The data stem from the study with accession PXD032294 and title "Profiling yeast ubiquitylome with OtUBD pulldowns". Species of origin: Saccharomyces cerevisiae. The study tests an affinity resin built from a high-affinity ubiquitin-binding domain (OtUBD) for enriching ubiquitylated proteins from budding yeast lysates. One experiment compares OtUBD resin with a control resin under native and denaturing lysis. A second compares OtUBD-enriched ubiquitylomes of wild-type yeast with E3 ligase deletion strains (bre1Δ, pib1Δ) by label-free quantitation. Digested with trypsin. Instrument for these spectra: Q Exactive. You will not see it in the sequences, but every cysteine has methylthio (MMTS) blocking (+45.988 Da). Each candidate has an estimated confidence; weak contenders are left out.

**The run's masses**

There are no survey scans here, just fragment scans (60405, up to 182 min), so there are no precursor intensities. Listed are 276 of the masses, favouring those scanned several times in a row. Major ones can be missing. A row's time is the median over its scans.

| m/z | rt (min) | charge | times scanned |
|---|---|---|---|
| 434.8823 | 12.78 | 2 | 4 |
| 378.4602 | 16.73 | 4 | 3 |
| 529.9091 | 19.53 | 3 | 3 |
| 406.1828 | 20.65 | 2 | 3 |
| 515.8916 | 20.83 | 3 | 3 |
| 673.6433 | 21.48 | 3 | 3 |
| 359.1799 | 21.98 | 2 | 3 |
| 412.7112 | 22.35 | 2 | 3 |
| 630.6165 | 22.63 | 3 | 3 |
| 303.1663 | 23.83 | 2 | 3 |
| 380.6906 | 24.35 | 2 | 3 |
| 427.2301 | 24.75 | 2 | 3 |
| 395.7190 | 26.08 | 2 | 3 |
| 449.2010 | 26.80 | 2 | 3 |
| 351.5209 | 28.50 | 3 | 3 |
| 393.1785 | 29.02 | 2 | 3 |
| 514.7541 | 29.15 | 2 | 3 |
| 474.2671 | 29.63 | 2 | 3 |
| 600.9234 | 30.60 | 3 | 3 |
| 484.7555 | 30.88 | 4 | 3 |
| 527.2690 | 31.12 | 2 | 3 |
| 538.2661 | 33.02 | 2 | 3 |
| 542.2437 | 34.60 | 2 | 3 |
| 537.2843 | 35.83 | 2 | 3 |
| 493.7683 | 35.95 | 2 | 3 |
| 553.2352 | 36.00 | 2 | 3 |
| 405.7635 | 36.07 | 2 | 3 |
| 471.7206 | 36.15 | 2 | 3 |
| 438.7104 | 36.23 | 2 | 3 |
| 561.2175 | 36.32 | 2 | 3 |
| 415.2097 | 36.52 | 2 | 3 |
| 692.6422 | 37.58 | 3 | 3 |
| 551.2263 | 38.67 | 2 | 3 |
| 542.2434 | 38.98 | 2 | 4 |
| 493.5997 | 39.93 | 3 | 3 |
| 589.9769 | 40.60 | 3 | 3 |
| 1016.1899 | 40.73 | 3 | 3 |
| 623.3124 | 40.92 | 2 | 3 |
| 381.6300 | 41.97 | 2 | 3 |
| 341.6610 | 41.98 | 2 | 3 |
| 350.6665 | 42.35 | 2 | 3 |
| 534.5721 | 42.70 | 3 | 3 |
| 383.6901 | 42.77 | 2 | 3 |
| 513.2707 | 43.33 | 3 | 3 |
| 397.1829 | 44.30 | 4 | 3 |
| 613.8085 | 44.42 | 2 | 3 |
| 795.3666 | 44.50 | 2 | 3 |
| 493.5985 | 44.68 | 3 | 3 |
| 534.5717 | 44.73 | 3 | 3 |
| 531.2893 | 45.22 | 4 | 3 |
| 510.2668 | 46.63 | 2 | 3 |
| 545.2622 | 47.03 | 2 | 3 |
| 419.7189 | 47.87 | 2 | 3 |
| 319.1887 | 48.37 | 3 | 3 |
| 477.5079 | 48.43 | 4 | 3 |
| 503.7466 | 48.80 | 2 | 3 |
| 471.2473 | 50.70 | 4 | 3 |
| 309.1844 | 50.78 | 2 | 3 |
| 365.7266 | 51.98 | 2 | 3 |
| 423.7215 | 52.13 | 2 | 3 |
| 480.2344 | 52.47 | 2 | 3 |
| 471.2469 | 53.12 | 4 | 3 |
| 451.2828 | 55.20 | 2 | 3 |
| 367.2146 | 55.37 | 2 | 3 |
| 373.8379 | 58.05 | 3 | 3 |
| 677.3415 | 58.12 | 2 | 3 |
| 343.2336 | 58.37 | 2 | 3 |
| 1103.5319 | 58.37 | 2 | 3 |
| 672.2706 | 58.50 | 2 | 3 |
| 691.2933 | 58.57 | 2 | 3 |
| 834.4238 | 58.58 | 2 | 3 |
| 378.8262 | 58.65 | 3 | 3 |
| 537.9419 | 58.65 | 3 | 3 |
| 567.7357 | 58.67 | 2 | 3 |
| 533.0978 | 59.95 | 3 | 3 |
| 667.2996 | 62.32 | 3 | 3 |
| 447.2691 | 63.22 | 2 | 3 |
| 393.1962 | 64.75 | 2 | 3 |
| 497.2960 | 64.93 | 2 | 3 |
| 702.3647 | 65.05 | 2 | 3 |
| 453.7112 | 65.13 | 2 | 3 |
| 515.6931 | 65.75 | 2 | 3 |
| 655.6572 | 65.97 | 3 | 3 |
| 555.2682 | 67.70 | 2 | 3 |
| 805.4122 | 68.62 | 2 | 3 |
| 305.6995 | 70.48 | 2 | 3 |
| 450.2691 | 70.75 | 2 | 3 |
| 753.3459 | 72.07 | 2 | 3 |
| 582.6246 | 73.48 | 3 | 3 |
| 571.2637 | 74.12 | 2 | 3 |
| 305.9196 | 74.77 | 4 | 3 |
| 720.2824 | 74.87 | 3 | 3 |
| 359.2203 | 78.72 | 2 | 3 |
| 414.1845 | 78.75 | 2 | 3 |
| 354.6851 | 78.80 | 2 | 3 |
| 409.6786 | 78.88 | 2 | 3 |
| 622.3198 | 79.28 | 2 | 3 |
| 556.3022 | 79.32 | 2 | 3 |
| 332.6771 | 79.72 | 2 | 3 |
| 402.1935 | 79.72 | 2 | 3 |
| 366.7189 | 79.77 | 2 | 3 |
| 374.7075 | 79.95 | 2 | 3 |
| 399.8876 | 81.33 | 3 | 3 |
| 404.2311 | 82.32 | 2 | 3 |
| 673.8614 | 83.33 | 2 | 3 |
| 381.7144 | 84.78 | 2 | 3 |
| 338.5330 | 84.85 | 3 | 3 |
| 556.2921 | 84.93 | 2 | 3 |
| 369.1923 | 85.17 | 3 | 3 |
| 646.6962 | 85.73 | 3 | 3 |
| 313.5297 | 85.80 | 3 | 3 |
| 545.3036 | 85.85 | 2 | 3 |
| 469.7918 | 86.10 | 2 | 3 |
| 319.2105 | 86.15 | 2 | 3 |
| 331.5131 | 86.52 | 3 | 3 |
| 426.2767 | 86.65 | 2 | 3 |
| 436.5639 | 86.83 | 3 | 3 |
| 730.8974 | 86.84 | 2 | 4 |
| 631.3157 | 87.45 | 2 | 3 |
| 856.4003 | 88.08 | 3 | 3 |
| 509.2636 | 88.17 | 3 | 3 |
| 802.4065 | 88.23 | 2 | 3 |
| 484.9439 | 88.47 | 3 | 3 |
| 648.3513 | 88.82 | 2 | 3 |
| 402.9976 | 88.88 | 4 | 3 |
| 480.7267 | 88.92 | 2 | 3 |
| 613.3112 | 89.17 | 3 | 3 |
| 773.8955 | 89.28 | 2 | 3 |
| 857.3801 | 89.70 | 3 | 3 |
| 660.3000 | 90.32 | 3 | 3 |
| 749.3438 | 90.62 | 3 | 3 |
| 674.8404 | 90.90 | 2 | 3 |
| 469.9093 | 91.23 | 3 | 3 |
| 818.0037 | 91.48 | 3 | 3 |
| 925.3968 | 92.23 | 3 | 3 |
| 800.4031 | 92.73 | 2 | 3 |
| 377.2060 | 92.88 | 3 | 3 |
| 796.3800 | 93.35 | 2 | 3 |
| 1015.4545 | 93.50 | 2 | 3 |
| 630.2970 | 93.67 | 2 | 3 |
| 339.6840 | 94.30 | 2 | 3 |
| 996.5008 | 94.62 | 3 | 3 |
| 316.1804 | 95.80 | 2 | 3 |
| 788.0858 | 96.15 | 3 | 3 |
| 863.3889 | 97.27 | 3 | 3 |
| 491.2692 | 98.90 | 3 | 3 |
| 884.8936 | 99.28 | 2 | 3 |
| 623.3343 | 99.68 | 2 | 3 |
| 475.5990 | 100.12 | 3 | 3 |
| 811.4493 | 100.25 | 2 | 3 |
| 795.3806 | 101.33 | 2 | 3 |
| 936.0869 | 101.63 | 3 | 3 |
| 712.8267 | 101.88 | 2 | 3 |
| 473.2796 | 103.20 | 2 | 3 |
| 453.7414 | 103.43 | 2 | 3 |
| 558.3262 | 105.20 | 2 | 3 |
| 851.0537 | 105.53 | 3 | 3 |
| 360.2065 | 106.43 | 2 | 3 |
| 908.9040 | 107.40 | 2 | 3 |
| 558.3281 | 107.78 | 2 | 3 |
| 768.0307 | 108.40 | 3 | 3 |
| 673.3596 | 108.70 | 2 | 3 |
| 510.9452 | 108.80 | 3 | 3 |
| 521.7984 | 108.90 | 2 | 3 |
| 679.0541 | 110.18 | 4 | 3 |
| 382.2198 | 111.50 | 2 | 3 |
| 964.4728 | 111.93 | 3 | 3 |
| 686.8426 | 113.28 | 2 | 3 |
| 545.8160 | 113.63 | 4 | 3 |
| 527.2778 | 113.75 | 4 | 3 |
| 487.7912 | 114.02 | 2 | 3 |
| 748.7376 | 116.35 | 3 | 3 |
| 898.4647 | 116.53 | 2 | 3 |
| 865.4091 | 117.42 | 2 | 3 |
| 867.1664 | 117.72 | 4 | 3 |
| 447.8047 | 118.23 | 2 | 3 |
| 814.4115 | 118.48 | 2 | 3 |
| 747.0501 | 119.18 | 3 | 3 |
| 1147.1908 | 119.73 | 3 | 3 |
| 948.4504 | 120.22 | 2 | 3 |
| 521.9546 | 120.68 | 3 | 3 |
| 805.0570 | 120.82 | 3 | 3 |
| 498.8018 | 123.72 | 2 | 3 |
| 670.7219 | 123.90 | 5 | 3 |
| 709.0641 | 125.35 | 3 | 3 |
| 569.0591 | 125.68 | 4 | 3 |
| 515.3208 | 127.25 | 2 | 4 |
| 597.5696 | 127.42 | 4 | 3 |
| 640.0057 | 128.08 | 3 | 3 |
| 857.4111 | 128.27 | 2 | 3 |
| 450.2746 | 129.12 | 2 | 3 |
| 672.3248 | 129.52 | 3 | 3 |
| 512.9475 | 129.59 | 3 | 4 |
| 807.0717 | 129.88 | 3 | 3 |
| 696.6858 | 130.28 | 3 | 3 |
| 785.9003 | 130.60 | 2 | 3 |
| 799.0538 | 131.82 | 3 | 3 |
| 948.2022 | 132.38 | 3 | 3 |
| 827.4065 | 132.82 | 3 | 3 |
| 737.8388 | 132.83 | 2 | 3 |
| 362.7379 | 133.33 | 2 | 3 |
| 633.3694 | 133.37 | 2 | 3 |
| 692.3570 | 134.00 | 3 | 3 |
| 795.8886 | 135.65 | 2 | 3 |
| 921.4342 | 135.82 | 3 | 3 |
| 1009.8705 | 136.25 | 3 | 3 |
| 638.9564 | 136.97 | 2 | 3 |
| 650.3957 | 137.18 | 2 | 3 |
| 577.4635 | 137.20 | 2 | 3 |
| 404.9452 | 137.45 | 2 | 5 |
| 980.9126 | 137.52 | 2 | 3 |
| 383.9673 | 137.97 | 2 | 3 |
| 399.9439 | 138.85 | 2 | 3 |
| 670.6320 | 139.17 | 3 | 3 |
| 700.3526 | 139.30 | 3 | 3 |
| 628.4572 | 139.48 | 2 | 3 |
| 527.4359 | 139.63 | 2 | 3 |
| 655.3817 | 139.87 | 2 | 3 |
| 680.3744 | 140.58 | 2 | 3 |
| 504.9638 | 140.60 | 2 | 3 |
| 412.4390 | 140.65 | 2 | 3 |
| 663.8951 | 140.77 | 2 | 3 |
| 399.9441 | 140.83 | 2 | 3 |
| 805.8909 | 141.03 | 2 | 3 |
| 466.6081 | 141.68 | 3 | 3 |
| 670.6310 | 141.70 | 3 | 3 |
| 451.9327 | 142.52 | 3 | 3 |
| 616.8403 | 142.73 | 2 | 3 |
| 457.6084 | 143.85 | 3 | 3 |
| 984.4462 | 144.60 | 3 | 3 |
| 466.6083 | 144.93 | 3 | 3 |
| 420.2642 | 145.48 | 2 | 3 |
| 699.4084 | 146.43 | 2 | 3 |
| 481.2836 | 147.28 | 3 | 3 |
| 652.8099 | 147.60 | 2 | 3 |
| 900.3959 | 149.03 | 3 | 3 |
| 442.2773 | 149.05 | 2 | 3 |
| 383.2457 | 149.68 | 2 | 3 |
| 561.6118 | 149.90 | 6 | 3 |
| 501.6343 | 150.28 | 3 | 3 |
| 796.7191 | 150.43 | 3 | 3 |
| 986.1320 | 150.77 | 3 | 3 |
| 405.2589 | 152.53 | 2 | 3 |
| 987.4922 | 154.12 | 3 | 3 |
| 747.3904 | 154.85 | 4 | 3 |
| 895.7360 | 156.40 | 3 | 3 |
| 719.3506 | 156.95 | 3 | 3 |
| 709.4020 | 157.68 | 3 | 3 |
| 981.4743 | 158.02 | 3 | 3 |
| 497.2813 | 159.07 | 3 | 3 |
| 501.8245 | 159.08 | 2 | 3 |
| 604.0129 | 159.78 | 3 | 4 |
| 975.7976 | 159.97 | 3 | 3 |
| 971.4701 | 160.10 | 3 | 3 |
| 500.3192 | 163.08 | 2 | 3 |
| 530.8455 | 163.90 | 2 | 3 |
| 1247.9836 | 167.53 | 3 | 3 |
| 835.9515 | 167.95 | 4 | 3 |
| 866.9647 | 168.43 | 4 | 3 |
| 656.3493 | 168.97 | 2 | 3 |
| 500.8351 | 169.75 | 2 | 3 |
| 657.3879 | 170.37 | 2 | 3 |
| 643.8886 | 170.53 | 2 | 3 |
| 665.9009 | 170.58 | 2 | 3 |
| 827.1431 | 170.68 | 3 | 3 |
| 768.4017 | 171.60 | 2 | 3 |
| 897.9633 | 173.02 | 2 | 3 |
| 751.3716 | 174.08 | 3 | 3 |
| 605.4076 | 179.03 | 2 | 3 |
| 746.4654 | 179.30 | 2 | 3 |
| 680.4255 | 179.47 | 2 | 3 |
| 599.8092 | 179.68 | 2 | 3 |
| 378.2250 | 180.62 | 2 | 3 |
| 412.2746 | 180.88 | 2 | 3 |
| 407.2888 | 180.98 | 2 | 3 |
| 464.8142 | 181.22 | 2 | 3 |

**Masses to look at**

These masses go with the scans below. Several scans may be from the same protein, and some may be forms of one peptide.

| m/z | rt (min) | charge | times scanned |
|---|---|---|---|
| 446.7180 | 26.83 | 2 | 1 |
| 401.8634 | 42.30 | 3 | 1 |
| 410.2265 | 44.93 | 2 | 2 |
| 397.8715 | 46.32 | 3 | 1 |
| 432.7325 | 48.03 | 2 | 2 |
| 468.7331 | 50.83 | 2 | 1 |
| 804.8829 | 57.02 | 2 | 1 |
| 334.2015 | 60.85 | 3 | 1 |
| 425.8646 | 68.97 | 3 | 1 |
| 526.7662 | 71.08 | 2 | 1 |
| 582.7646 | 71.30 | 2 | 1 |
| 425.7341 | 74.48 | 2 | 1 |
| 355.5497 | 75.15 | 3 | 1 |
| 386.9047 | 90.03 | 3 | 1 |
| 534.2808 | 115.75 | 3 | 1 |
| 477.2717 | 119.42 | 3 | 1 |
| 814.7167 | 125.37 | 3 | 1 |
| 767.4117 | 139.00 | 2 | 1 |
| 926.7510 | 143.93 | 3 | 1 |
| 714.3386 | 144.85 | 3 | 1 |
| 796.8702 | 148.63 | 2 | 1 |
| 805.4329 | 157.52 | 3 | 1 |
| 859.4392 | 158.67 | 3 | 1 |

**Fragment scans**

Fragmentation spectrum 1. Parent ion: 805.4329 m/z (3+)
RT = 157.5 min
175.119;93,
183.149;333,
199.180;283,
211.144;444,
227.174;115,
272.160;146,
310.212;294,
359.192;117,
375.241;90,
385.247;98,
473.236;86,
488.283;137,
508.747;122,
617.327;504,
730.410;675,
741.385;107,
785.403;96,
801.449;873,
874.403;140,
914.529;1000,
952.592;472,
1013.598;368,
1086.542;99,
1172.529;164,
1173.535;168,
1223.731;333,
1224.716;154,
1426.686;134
Fragment ions: 183.15 = internal PL-CO, 199.18 = a2, 211.14 = internal PL, 227.17 = b2, 310.21 = internal PLV, 488.28 = y5, 617.33 = y6, 730.41 = y7, 741.39 = b8-H2O, 801.45 = y8, 874.40 = b9, 914.53 = y9, 1013.60 = y10, 1172.53 = b13-H2O, 1173.54 = b13-NH3, 1223.73 = y12
First choice: LLN(deam)GSSSVDAASSPLVIAIENGGIK with an M+1 precursor - 0.90
Protein: Histidine permease (HIP1, P06775)

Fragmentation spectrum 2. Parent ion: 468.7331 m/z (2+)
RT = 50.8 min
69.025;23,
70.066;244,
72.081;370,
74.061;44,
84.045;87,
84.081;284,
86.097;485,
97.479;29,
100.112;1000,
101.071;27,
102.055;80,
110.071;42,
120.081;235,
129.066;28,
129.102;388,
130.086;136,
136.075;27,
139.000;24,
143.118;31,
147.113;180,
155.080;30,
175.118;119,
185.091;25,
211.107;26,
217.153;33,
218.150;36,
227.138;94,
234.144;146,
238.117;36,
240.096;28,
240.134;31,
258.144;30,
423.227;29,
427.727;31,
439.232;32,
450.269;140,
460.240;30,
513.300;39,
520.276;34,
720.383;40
Fragment ions: none
First choice: not identified

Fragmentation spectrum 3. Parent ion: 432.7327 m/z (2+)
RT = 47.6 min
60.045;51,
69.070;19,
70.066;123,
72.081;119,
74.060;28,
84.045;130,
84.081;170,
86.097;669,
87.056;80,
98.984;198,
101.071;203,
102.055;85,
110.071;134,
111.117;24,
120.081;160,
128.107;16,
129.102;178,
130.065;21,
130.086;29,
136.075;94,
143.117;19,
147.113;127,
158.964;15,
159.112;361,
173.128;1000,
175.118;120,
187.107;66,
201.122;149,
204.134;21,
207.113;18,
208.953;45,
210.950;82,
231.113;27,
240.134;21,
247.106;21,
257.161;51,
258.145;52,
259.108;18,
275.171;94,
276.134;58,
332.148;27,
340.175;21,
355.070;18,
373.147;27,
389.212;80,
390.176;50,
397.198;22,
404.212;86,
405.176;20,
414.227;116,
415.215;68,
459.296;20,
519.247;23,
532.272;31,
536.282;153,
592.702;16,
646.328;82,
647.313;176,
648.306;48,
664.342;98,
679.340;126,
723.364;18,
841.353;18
Fragment ions: 60.05 = a1, 84.05 = Q-NH3 immonium, 84.08 = K-NH3 immonium, 86.10 = L/I immonium, 87.06 = N immonium, 101.07 = Q immonium, 120.08 = F immonium, 129.10 = y1-H2O, 130.09 = y1-NH3, 147.11 = y1, 173.13 = a2, 201.12 = b2, 257.16 = y2-H2O, 258.15 = y2-NH3, 275.17 = y2, 276.13 = internal QF, 389.21 = y3, 390.18 = internal QFN, 536.28 = y4, 647.31 = y5-NH3, 664.34 = y5
First choice: SLQFNQK - 0.98
Protein: Peroxisomal targeting signal receptor (PEX5, P35056)

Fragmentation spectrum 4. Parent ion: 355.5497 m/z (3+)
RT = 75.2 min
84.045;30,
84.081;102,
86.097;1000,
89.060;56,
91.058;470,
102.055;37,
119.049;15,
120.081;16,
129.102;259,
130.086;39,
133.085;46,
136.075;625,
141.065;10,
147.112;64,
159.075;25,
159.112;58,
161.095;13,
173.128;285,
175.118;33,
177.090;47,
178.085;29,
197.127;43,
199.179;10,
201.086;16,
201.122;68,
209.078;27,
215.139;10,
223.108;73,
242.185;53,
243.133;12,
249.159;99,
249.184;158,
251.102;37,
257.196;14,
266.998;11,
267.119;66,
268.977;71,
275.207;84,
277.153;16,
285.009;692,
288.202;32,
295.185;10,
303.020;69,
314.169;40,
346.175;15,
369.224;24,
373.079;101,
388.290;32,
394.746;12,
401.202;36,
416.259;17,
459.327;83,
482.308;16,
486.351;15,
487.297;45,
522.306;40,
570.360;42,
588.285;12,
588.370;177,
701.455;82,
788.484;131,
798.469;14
Fragment ions: 84.05 = E-H2O immonium, 84.08 = K-NH3 immonium, 86.10 = L/I immonium, 102.06 = E immonium, 129.10 = y1-H2O, 130.09 = y1-NH3, 136.08 = Y immonium, 147.11 = y1, 173.13 = internal SI-CO, 201.09 = internal EA, 201.12 = internal SI, 215.14 = internal IE-CO, 223.11 = internal YS-CO, 242.19 = internal LK, 243.13 = internal IE, 249.16 = a2, 251.10 = internal YS, 257.20 = y2-H2O, 275.21 = y2, 277.15 = b2, 314.17 = internal IEA, 346.18 = b3-H2O, 388.29 = y3, 394.75 = y7(2+), 401.20 = internal SIEA, 459.33 = y4, 570.36 = y5-H2O, 588.37 = y5, 701.46 = y6, 788.48 = y7
First choice: IYSIEALKK - 0.99
Protein: Geranylgeranyl transferase type-2 subunit alpha (BET4, Q00618)

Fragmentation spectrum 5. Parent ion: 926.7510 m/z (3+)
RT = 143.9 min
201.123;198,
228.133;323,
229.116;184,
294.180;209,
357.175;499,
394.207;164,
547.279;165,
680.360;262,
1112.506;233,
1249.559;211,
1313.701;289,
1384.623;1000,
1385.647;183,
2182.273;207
Fragment ions: 228.13 = b2, 294.18 = y2, 680.36 = y6, 1112.51 = y10, 1249.56 = y11
First choice: LNTTVENWFYNM(ox)HSETDGSELFK - 0.60; another sequence or form - 0.40
Protein: Nucleoporin NUP120 (NUP120, P35729), if the peptide is right

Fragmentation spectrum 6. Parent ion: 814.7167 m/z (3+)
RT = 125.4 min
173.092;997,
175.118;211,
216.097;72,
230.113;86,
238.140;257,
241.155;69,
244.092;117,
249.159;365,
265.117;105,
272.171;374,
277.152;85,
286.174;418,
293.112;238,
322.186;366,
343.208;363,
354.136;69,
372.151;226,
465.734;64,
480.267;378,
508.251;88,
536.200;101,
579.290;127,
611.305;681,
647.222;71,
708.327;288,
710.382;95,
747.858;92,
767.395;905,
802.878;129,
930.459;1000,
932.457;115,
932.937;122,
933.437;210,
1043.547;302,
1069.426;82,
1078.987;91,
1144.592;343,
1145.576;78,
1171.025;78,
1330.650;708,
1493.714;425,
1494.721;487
Fragment ions: 173.09 = b2, 175.12 = y1, 216.10 = internal EN-CO, 244.09 = internal EN, 249.16 = internal IY-CO, 265.12 = internal YE-CO, 272.17 = y2, 277.15 = internal IY, 286.17 = b3, 293.11 = internal YE, 343.21 = y3, 372.15 = internal NEQ, 465.73 = y8(2+), 480.27 = y4, 536.20 = internal YENE, 611.31 = y5, 710.38 = y6, 767.40 = y7, 802.88 = y14-NH3(2+), 930.46 = y8, 932.94 = y16(2+), 933.44 = y16(2+) iso1, 1043.55 = y9, 1078.99 = y18(2+), 1144.59 = y10, 1330.65 = y12, 1493.71 = y13, 1494.72 = y13 iso1
First choice: TAIYENEQYGETLYGVMHAPR - 0.99
Protein: GPI transamidase component GAA1 (GAA1, P39012)

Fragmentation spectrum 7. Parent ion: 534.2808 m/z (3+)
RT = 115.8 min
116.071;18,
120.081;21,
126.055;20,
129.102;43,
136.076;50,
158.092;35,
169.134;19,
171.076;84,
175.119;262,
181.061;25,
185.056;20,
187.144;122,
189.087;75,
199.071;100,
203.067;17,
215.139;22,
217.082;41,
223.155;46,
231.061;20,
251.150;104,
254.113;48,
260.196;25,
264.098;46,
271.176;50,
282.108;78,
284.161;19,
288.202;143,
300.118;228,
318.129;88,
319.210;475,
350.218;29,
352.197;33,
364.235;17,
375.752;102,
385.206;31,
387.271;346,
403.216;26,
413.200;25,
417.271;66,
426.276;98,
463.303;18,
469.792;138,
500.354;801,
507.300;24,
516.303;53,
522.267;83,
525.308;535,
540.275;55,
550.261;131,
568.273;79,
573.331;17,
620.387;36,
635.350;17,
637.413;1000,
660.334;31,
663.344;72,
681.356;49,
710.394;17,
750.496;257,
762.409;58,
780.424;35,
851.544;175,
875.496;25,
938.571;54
Fragment ions: none
First choice: unassigned

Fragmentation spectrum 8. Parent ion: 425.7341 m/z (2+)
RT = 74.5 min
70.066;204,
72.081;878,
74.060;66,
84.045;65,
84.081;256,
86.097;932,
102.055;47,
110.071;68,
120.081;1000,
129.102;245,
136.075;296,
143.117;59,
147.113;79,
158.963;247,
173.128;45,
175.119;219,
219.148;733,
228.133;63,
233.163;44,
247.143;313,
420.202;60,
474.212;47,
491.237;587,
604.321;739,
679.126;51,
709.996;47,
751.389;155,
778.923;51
Fragment ions: 72.08 = V immonium, 86.10 = L/I immonium, 120.08 = F immonium, 175.12 = y1, 219.15 = a2, 247.14 = b2, 420.20 = y3, 474.21 = y4-NH3, 491.24 = y4, 604.32 = y5, 751.39 = y6
First choice: VFIAMNR - 0.99
Protein: Peroxisomal targeting signal receptor (PEX5, P35056)

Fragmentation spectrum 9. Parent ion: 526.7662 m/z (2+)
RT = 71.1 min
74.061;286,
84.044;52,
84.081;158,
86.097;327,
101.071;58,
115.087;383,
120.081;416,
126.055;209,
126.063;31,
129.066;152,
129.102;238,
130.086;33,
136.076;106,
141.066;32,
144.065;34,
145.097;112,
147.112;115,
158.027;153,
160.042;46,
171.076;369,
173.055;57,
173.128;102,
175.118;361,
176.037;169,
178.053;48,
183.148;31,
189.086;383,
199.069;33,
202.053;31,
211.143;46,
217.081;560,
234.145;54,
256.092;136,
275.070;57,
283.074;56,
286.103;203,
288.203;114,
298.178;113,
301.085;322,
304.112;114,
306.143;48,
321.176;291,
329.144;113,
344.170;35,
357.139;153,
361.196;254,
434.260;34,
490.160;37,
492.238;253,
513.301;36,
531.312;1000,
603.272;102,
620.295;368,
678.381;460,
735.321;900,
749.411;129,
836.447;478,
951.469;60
Fragment ions: 74.06 = a1, 84.08 = K-NH3 immonium, 86.10 = L/I immonium, 120.08 = F immonium, 129.10 = y1-H2O, 130.09 = y1-NH3, 147.11 = y1, 183.15 = internal PL-CO, 189.09 = a2, 199.07 = b2-H2O, 211.14 = internal PL, 217.08 = b2, 234.15 = y2, 286.10 = b3-H2O, 298.18 = internal PLS, 304.11 = b3, 306.14 = internal SAF, 321.18 = y3, 357.14 = b4-H2O, 434.26 = y4, 513.30 = y5-H2O, 531.31 = y5, 678.38 = y6, 749.41 = y7, 836.45 = y8, 951.47 = y9
First choice: TDSAFPLSSK - 0.99
Protein: Histidine permease (HIP1, P06775)

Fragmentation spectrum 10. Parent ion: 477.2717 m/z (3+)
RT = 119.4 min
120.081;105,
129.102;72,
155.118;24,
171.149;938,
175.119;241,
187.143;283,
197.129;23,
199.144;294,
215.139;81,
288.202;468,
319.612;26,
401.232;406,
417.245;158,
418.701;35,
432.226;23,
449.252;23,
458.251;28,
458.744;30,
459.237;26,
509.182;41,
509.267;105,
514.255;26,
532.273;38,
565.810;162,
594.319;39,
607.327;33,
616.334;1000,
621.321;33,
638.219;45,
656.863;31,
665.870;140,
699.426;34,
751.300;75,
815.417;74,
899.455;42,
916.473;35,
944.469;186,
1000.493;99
Fragment ions: 171.15 = a2, 175.12 = y1, 187.14 = internal TL-CO, 197.13 = internal TL-H2O, 199.14 = b2, 215.14 = internal TL, 288.20 = y2, 401.23 = y6(2+), 417.25 = y3, 458.74 = y7(2+), 509.27 = y8(2+), 514.26 = y4-H2O, 532.27 = y4, 565.81 = y9(2+), 607.33 = y10-H2O(2+), 616.33 = y10(2+), 656.86 = y11-H2O(2+), 665.87 = y11(2+), 899.46 = y7-NH3, 1000.49 = y8-NH3
First choice: VVTLTDLRDELR - 0.99
Protein: Nucleoporin NUP120 (NUP120, P35729)

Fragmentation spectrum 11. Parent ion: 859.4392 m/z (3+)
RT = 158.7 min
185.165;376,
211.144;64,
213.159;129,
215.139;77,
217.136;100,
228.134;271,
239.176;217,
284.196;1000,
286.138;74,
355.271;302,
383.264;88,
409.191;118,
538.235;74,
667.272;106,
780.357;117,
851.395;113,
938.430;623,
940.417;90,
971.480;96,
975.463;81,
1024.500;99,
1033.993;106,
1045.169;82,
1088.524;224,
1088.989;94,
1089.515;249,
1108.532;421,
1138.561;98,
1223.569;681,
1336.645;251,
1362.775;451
Fragment ions: 185.17 = internal LV-CO, 213.16 = internal LV, 228.13 = internal VQ, 284.20 = b3, 286.14 = internal LN(deam)G, 355.27 = a4, 383.26 = b4, 409.19 = y3, 538.24 = y4, 667.27 = y5, 780.36 = y6, 851.40 = y7, 938.43 = y8, 1088.52 = y19-H2O(2+), 1108.53 = y10, 1223.57 = y11, 1336.65 = y12
First choice: LGLVQTQNEKELN(deam)GISALEECLK - 0.90
Protein: Peroxisomal targeting signal receptor (PEX5, P35056)

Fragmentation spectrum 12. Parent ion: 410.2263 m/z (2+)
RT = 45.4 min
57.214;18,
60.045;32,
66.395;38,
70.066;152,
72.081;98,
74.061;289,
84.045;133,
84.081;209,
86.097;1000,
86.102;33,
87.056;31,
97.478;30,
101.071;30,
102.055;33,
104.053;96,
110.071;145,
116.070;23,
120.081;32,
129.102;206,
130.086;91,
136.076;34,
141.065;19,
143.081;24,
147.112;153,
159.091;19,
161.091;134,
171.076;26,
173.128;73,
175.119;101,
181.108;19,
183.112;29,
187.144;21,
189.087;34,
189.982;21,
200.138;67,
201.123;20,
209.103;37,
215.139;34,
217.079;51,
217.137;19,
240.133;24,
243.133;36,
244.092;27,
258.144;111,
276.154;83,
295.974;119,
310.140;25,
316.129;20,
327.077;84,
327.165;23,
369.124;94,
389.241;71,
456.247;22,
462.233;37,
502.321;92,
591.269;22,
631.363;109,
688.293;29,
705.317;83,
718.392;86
Fragment ions: 60.05 = S immonium, 74.06 = a1, 84.05 = E-H2O immonium, 84.08 = K-NH3 immonium, 86.10 = L/I immonium, 102.06 = E immonium, 129.10 = y1-H2O, 130.09 = y1-NH3, 147.11 = y1, 161.09 = a2, 171.08 = b2-H2O, 189.09 = b2, 215.14 = internal EL-CO, 217.08 = internal SE, 243.13 = internal EL, 258.14 = y2-H2O, 276.15 = y2, 389.24 = y3, 502.32 = y4, 631.36 = y5, 718.39 = y6
First choice: TSELLEK - 0.99
Protein: Geranylgeranyl transferase type-2 subunit alpha (BET4, Q00618)

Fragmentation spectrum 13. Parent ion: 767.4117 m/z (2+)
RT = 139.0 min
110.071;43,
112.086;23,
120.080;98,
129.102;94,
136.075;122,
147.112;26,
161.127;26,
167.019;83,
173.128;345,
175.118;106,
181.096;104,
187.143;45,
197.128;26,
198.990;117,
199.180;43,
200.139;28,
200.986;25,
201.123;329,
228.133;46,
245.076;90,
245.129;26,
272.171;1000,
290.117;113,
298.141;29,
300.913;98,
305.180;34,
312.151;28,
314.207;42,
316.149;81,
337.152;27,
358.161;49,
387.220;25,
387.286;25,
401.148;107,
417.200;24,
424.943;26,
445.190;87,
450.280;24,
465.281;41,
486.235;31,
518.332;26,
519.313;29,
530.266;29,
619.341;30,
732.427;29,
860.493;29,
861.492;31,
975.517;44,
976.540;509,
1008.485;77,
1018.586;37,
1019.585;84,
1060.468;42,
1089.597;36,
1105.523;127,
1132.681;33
Fragment ions: 120.08 = F immonium, 129.10 = y1-H2O, 147.11 = y1, 173.13 = a2, 201.12 = b2, 298.14 = b3-H2O, 316.15 = b3, 358.16 = internal LDE, 387.22 = y4-NH3, 445.19 = b4, 619.34 = y6, 732.43 = y7, 861.49 = y8-H2O, 976.54 = y9
First choice: SLDELPFISQTGVK - 0.99
Protein: Histidine permease (HIP1, P06775)

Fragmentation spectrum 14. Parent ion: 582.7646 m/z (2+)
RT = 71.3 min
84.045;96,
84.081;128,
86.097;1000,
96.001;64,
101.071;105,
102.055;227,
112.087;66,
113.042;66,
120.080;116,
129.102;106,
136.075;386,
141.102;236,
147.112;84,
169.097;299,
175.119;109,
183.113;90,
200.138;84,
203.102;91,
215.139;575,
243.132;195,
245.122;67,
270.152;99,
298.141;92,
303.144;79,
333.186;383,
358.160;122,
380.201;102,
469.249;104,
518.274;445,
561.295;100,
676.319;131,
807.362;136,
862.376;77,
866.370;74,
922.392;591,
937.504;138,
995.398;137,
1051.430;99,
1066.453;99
Fragment ions: 84.05 = E-H2O immonium, 86.10 = L/I immonium, 102.06 = E immonium, 112.09 = R-NH3 immonium, 175.12 = y1, 215.14 = a2, 243.13 = b2, 333.19 = y3, 358.16 = b3, 561.30 = y5, 676.32 = y6, 807.36 = y7, 922.39 = y8, 1051.43 = y9
First choice: LEDMDLDTGR - 0.99
Protein: Histidine permease (HIP1, P06775)

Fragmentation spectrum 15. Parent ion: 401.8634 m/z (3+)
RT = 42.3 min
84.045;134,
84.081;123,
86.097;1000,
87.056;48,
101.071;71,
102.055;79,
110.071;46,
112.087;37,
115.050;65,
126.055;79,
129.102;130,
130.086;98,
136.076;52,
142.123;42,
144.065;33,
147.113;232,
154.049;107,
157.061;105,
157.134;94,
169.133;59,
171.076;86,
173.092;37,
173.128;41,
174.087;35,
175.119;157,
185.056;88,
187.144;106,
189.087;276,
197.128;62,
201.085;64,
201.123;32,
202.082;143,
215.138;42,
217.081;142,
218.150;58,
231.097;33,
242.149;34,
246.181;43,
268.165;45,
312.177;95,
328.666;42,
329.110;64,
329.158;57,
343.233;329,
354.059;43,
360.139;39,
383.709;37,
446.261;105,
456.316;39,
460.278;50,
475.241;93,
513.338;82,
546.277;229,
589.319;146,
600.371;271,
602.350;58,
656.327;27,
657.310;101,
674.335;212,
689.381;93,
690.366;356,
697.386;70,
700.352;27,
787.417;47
Fragment ions: 84.05 = E-H2O immonium, 86.10 = L/I immonium, 101.07 = Q immonium, 102.06 = E immonium, 110.07 = H immonium, 112.09 = R-NH3 immonium, 136.08 = Y immonium, 175.12 = y1, 189.09 = a2, 217.08 = b2, 312.18 = y2, 329.16 = y5-NH3(2+), 475.24 = y3, 546.28 = y4, 657.31 = y5-NH3, 674.34 = y5, 787.42 = y6
First choice: SEEAIQAYHR - 0.99
Protein: Peroxisomal targeting signal receptor (PEX5, P35056)
Likely co-fragmented peptide: SNSGLPVK [z=2] - 147.11 = y1, 202.08 = b2, 246.18 = y2, 343.23 = y3, 456.32 = y4, 513.34 = y5, 600.37 = y6

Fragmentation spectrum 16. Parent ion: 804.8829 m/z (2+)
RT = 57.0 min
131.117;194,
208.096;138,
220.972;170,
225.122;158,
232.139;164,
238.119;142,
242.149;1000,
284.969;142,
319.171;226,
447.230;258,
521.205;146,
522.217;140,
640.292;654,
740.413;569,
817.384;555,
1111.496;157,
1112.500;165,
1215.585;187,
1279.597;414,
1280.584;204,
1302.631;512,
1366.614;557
Fragment ions: 225.12 = b2-NH3, 232.14 = y2, 242.15 = b2, 319.17 = y3, 447.23 = y4, 640.29 = y11(2+), 817.38 = y7, 1111.50 = y9, 1112.50 = y9 iso1, 1215.59 = y11-CH4SO, 1279.60 = y11, 1366.61 = y12
First choice: LQSPAFM(ox)NQQQSGR with an M+1 precursor - 0.99
Protein: Peroxisomal targeting signal receptor (PEX5, P35056)

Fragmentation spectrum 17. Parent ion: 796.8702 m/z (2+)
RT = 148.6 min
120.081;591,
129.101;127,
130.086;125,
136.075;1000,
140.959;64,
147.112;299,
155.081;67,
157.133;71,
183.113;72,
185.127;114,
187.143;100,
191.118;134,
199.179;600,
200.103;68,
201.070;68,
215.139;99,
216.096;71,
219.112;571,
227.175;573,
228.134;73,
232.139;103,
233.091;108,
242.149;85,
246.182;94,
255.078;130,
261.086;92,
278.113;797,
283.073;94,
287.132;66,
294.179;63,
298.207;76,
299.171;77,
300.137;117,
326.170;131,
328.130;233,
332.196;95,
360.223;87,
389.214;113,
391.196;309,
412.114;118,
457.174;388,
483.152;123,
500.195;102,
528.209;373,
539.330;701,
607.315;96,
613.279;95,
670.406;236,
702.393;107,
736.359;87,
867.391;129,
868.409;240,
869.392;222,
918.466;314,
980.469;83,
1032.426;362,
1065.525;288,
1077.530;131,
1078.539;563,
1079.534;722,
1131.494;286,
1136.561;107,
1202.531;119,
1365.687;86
Fragment ions: 120.08 = F immonium, 129.10 = y1-H2O, 130.09 = y1-NH3, 136.08 = Y immonium, 147.11 = y1, 261.09 = b2-NH3, 278.11 = b2, 294.18 = y2, 299.17 = internal NLA, 391.20 = b3, 500.20 = y4, 613.28 = y5, 1032.43 = y9, 1131.49 = y10, 1202.53 = y11
First choice: YNLAVSSMNIGCFK - 0.99
Protein: Peroxisomal targeting signal receptor (PEX5, P35056)

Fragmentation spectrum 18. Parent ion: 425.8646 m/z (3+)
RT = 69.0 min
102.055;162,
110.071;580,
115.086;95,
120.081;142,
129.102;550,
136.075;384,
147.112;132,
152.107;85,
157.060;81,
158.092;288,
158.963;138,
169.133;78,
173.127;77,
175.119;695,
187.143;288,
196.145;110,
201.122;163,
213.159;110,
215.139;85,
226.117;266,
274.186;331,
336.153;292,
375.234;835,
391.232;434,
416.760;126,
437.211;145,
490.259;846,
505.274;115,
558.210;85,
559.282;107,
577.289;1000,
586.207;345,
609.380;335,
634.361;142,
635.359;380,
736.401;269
Fragment ions: 102.06 = E immonium, 110.07 = H immonium, 158.09 = y1-NH3, 173.13 = internal LS-CO, 175.12 = y1, 201.12 = internal LS, 274.19 = y2, 375.23 = y3, 437.21 = b4, 490.26 = y4, 558.21 = a5, 559.28 = y5-H2O, 577.29 = y5, 586.21 = b5
First choice: LGHECLSDTVR - 0.99
Protein: Nucleoporin NUP120 (NUP120, P35729)

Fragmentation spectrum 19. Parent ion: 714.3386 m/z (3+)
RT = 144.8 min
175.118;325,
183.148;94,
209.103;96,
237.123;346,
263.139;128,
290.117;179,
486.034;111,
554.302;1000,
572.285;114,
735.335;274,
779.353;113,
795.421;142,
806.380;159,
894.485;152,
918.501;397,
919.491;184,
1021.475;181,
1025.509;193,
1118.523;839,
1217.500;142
Fragment ions: 175.12 = y1, 237.12 = a2, 572.29 = y4, 779.35 = b7, 806.38 = y6, 1021.48 = y8, 1118.52 = y9
First choice: TYISENALMPSQAYSYFR - 0.90
Protein: GPI transamidase component GAA1 (GAA1, P39012)

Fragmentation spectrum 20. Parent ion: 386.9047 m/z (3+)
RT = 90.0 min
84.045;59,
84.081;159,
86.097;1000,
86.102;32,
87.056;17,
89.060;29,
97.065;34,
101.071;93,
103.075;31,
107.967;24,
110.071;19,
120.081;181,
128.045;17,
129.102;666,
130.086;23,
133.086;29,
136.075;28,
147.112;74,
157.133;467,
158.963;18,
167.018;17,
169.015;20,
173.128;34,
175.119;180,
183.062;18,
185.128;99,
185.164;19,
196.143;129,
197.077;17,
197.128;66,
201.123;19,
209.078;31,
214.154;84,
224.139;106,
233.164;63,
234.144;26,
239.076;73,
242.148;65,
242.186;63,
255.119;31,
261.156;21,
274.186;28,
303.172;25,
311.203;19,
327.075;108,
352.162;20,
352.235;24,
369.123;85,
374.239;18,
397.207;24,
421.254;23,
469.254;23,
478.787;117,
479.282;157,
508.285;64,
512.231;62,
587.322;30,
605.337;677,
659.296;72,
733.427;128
Fragment ions: 84.05 = Q-NH3 immonium, 84.08 = K-NH3 immonium, 86.10 = L/I immonium, 101.07 = Q immonium, 120.08 = F immonium, 157.13 = a2, 175.12 = y1, 185.13 = b2, 214.15 = internal LQ-CO, 242.15 = internal LQ, 242.19 = internal LK, 274.19 = y2, 303.17 = y5(2+), 421.25 = y3, 478.79 = y8-H2O(2+), 479.28 = y8-NH3(2+), 508.29 = y4, 587.32 = y5-H2O, 605.34 = y5, 733.43 = y6
First choice: ALQLKPSFVR - 0.99
Protein: Peroxisomal targeting signal receptor (PEX5, P35056)

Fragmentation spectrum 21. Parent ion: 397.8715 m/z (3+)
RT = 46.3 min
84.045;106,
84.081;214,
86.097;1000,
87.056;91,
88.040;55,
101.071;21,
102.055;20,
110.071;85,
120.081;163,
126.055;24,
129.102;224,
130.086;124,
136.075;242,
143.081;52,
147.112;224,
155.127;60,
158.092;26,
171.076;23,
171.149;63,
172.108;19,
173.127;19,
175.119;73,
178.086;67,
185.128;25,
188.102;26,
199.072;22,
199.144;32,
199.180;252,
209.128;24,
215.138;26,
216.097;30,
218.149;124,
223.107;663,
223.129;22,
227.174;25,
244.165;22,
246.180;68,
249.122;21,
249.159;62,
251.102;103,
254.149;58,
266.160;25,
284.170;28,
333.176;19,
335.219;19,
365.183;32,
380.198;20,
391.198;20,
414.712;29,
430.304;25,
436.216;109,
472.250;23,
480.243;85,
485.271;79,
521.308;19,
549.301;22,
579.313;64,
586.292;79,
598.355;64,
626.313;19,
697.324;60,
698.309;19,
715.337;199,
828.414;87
Fragment ions: 84.05 = E-H2O immonium, 84.08 = K-NH3 immonium, 86.10 = L/I immonium, 87.06 = N immonium, 102.06 = E immonium, 110.07 = H immonium, 129.10 = y1-H2O, 130.09 = y1-NH3, 136.08 = Y immonium, 147.11 = y1, 188.10 = internal NT-CO, 199.18 = internal II-CO, 216.10 = internal NT, 223.11 = a2, 227.17 = internal II, 251.10 = b2, 266.16 = y2-H2O, 284.17 = y2, 414.71 = y7(2+), 472.25 = y4, 586.29 = y5, 697.32 = y6-H2O, 698.31 = y6-NH3, 715.34 = y6, 828.41 = y7
First choice: SYIIENTSHK - 0.99
Protein: Nucleoporin NUP120 (NUP120, P35729)

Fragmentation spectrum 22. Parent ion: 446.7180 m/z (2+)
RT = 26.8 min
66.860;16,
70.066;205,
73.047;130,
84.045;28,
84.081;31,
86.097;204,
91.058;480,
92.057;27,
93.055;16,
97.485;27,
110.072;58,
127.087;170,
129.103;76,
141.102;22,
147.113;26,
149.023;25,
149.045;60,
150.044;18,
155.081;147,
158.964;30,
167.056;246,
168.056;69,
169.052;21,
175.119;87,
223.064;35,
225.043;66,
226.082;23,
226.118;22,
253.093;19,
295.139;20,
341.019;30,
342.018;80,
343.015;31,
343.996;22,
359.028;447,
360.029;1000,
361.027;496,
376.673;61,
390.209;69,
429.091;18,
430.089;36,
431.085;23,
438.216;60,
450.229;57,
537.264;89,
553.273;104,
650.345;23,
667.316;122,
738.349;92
Fragment ions: 70.07 = P immonium, 84.05 = Q-NH3 immonium, 127.09 = a2, 155.08 = b2, 175.12 = y1, 226.12 = b3, 390.21 = y3, 553.27 = y4, 667.32 = y5, 738.35 = y6
First choice: GPANYSQR - 0.99
Protein: Serine/threonine-protein kinase AKL1 (AKL1, P38080)

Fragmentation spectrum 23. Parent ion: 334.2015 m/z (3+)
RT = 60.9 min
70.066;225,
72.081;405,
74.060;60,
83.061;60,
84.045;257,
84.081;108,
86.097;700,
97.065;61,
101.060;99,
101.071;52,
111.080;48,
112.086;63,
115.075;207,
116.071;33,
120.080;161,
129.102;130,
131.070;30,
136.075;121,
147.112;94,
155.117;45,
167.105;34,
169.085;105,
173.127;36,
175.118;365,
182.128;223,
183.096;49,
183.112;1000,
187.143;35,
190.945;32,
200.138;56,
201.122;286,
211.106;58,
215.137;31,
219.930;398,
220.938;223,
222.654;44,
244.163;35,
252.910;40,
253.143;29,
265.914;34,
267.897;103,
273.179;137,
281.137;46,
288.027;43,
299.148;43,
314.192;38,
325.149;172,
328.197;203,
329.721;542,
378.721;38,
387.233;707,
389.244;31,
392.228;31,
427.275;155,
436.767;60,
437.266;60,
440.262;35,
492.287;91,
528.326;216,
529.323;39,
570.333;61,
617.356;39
Fragment ions: 72.08 = V immonium, 74.06 = T immonium, 84.05 = Q-NH3 immonium, 86.10 = L/I immonium, 101.07 = a1, 112.09 = R-NH3 immonium, 175.12 = y1, 187.14 = internal LT-CO, 200.14 = a2, 211.11 = b2-NH3, 215.14 = internal LT, 222.65 = y3(2+), 273.18 = y4(2+), 314.19 = y2-NH3, 325.15 = b3-H2O, 328.20 = precursor-H2O(3+), 329.72 = y5(2+), 378.72 = y6-NH3(2+), 387.23 = y6(2+), 427.28 = y3-NH3, 436.77 = y7(2+), 437.27 = y7(2+) iso1, 528.33 = y4-NH3
First choice: QVDLTLRR - 0.99
Protein: Histidine permease (HIP1, P06775)

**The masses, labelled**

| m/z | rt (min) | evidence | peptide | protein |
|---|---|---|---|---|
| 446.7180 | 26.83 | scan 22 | GPANYSQR | AKL1 |
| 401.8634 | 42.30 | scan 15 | SEEAIQAYHR | PEX5 |
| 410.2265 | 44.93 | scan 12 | TSELLEK | BET4 |
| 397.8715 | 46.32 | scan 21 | SYIIENTSHK | NUP120 |
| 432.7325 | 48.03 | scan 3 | SLQFNQK | PEX5 |
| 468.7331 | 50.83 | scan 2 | unknown | - |
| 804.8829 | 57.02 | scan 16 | LQSPAFM(ox)NQQQSGR with an M+1 precursor | PEX5 |
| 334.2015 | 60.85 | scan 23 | QVDLTLRR | HIP1 |
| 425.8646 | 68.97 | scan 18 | LGHECLSDTVR | NUP120 |
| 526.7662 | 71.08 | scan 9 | TDSAFPLSSK | HIP1 |
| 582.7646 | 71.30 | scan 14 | LEDMDLDTGR | HIP1 |
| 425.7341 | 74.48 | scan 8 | VFIAMNR | PEX5 |
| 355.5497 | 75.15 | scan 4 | IYSIEALKK | BET4 |
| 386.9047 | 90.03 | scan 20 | ALQLKPSFVR | PEX5 |
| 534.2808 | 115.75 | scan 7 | unknown | - |
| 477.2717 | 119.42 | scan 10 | VVTLTDLRDELR | NUP120 |
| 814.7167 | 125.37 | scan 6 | TAIYENEQYGETLYGVMHAPR | GAA1 |
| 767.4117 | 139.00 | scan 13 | SLDELPFISQTGVK | HIP1 |
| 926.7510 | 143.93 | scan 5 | LNTTVENWFYNM(ox)HSETDGSELFK (uncertain) | NUP120, if the peptide is right |
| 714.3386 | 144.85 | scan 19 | TYISENALMPSQAYSYFR | GAA1 |
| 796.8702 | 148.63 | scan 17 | YNLAVSSMNIGCFK | PEX5 |
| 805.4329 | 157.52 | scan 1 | LLN(deam)GSSSVDAASSPLVIAIENGGIK with an M+1 precursor | HIP1 |
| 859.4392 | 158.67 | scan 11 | LGLVQTQNEKELN(deam)GISALEECLK | PEX5 |

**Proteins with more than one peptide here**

- Scans 1, 9, 13, 14 and 23: 5 peptides of Histidine permease (HIP1, P06775). These scans cover residues 43-52, 348-372, 484-497, 561-570 and 572-579 of its 603 residues.
- Scans 3, 8, 11, 15, 16, 17 and 20: 7 peptides of Peroxisomal targeting signal receptor (PEX5, P35056). These scans cover residues 25-31, 178-191, 353-375, 507-526, 529-542 and 584-590 of its 612 residues.
- Scans 4 and 12: 2 peptides of Geranylgeranyl transferase type-2 subunit alpha (BET4, Q00618). These scans cover residues 43-58 of its 327 residues.
- Scans 6 and 19: 2 peptides of GPI transamidase component GAA1 (GAA1, P39012). These scans cover residues 51-68 and 108-128 of its 614 residues.
- Scans 10, 18 and 21: 3 peptides of Nucleoporin NUP120 (NUP120, P35729). These scans cover residues 726-735, 891-901 and 1024-1035 of its 1037 residues. Scan 5 may belong here too.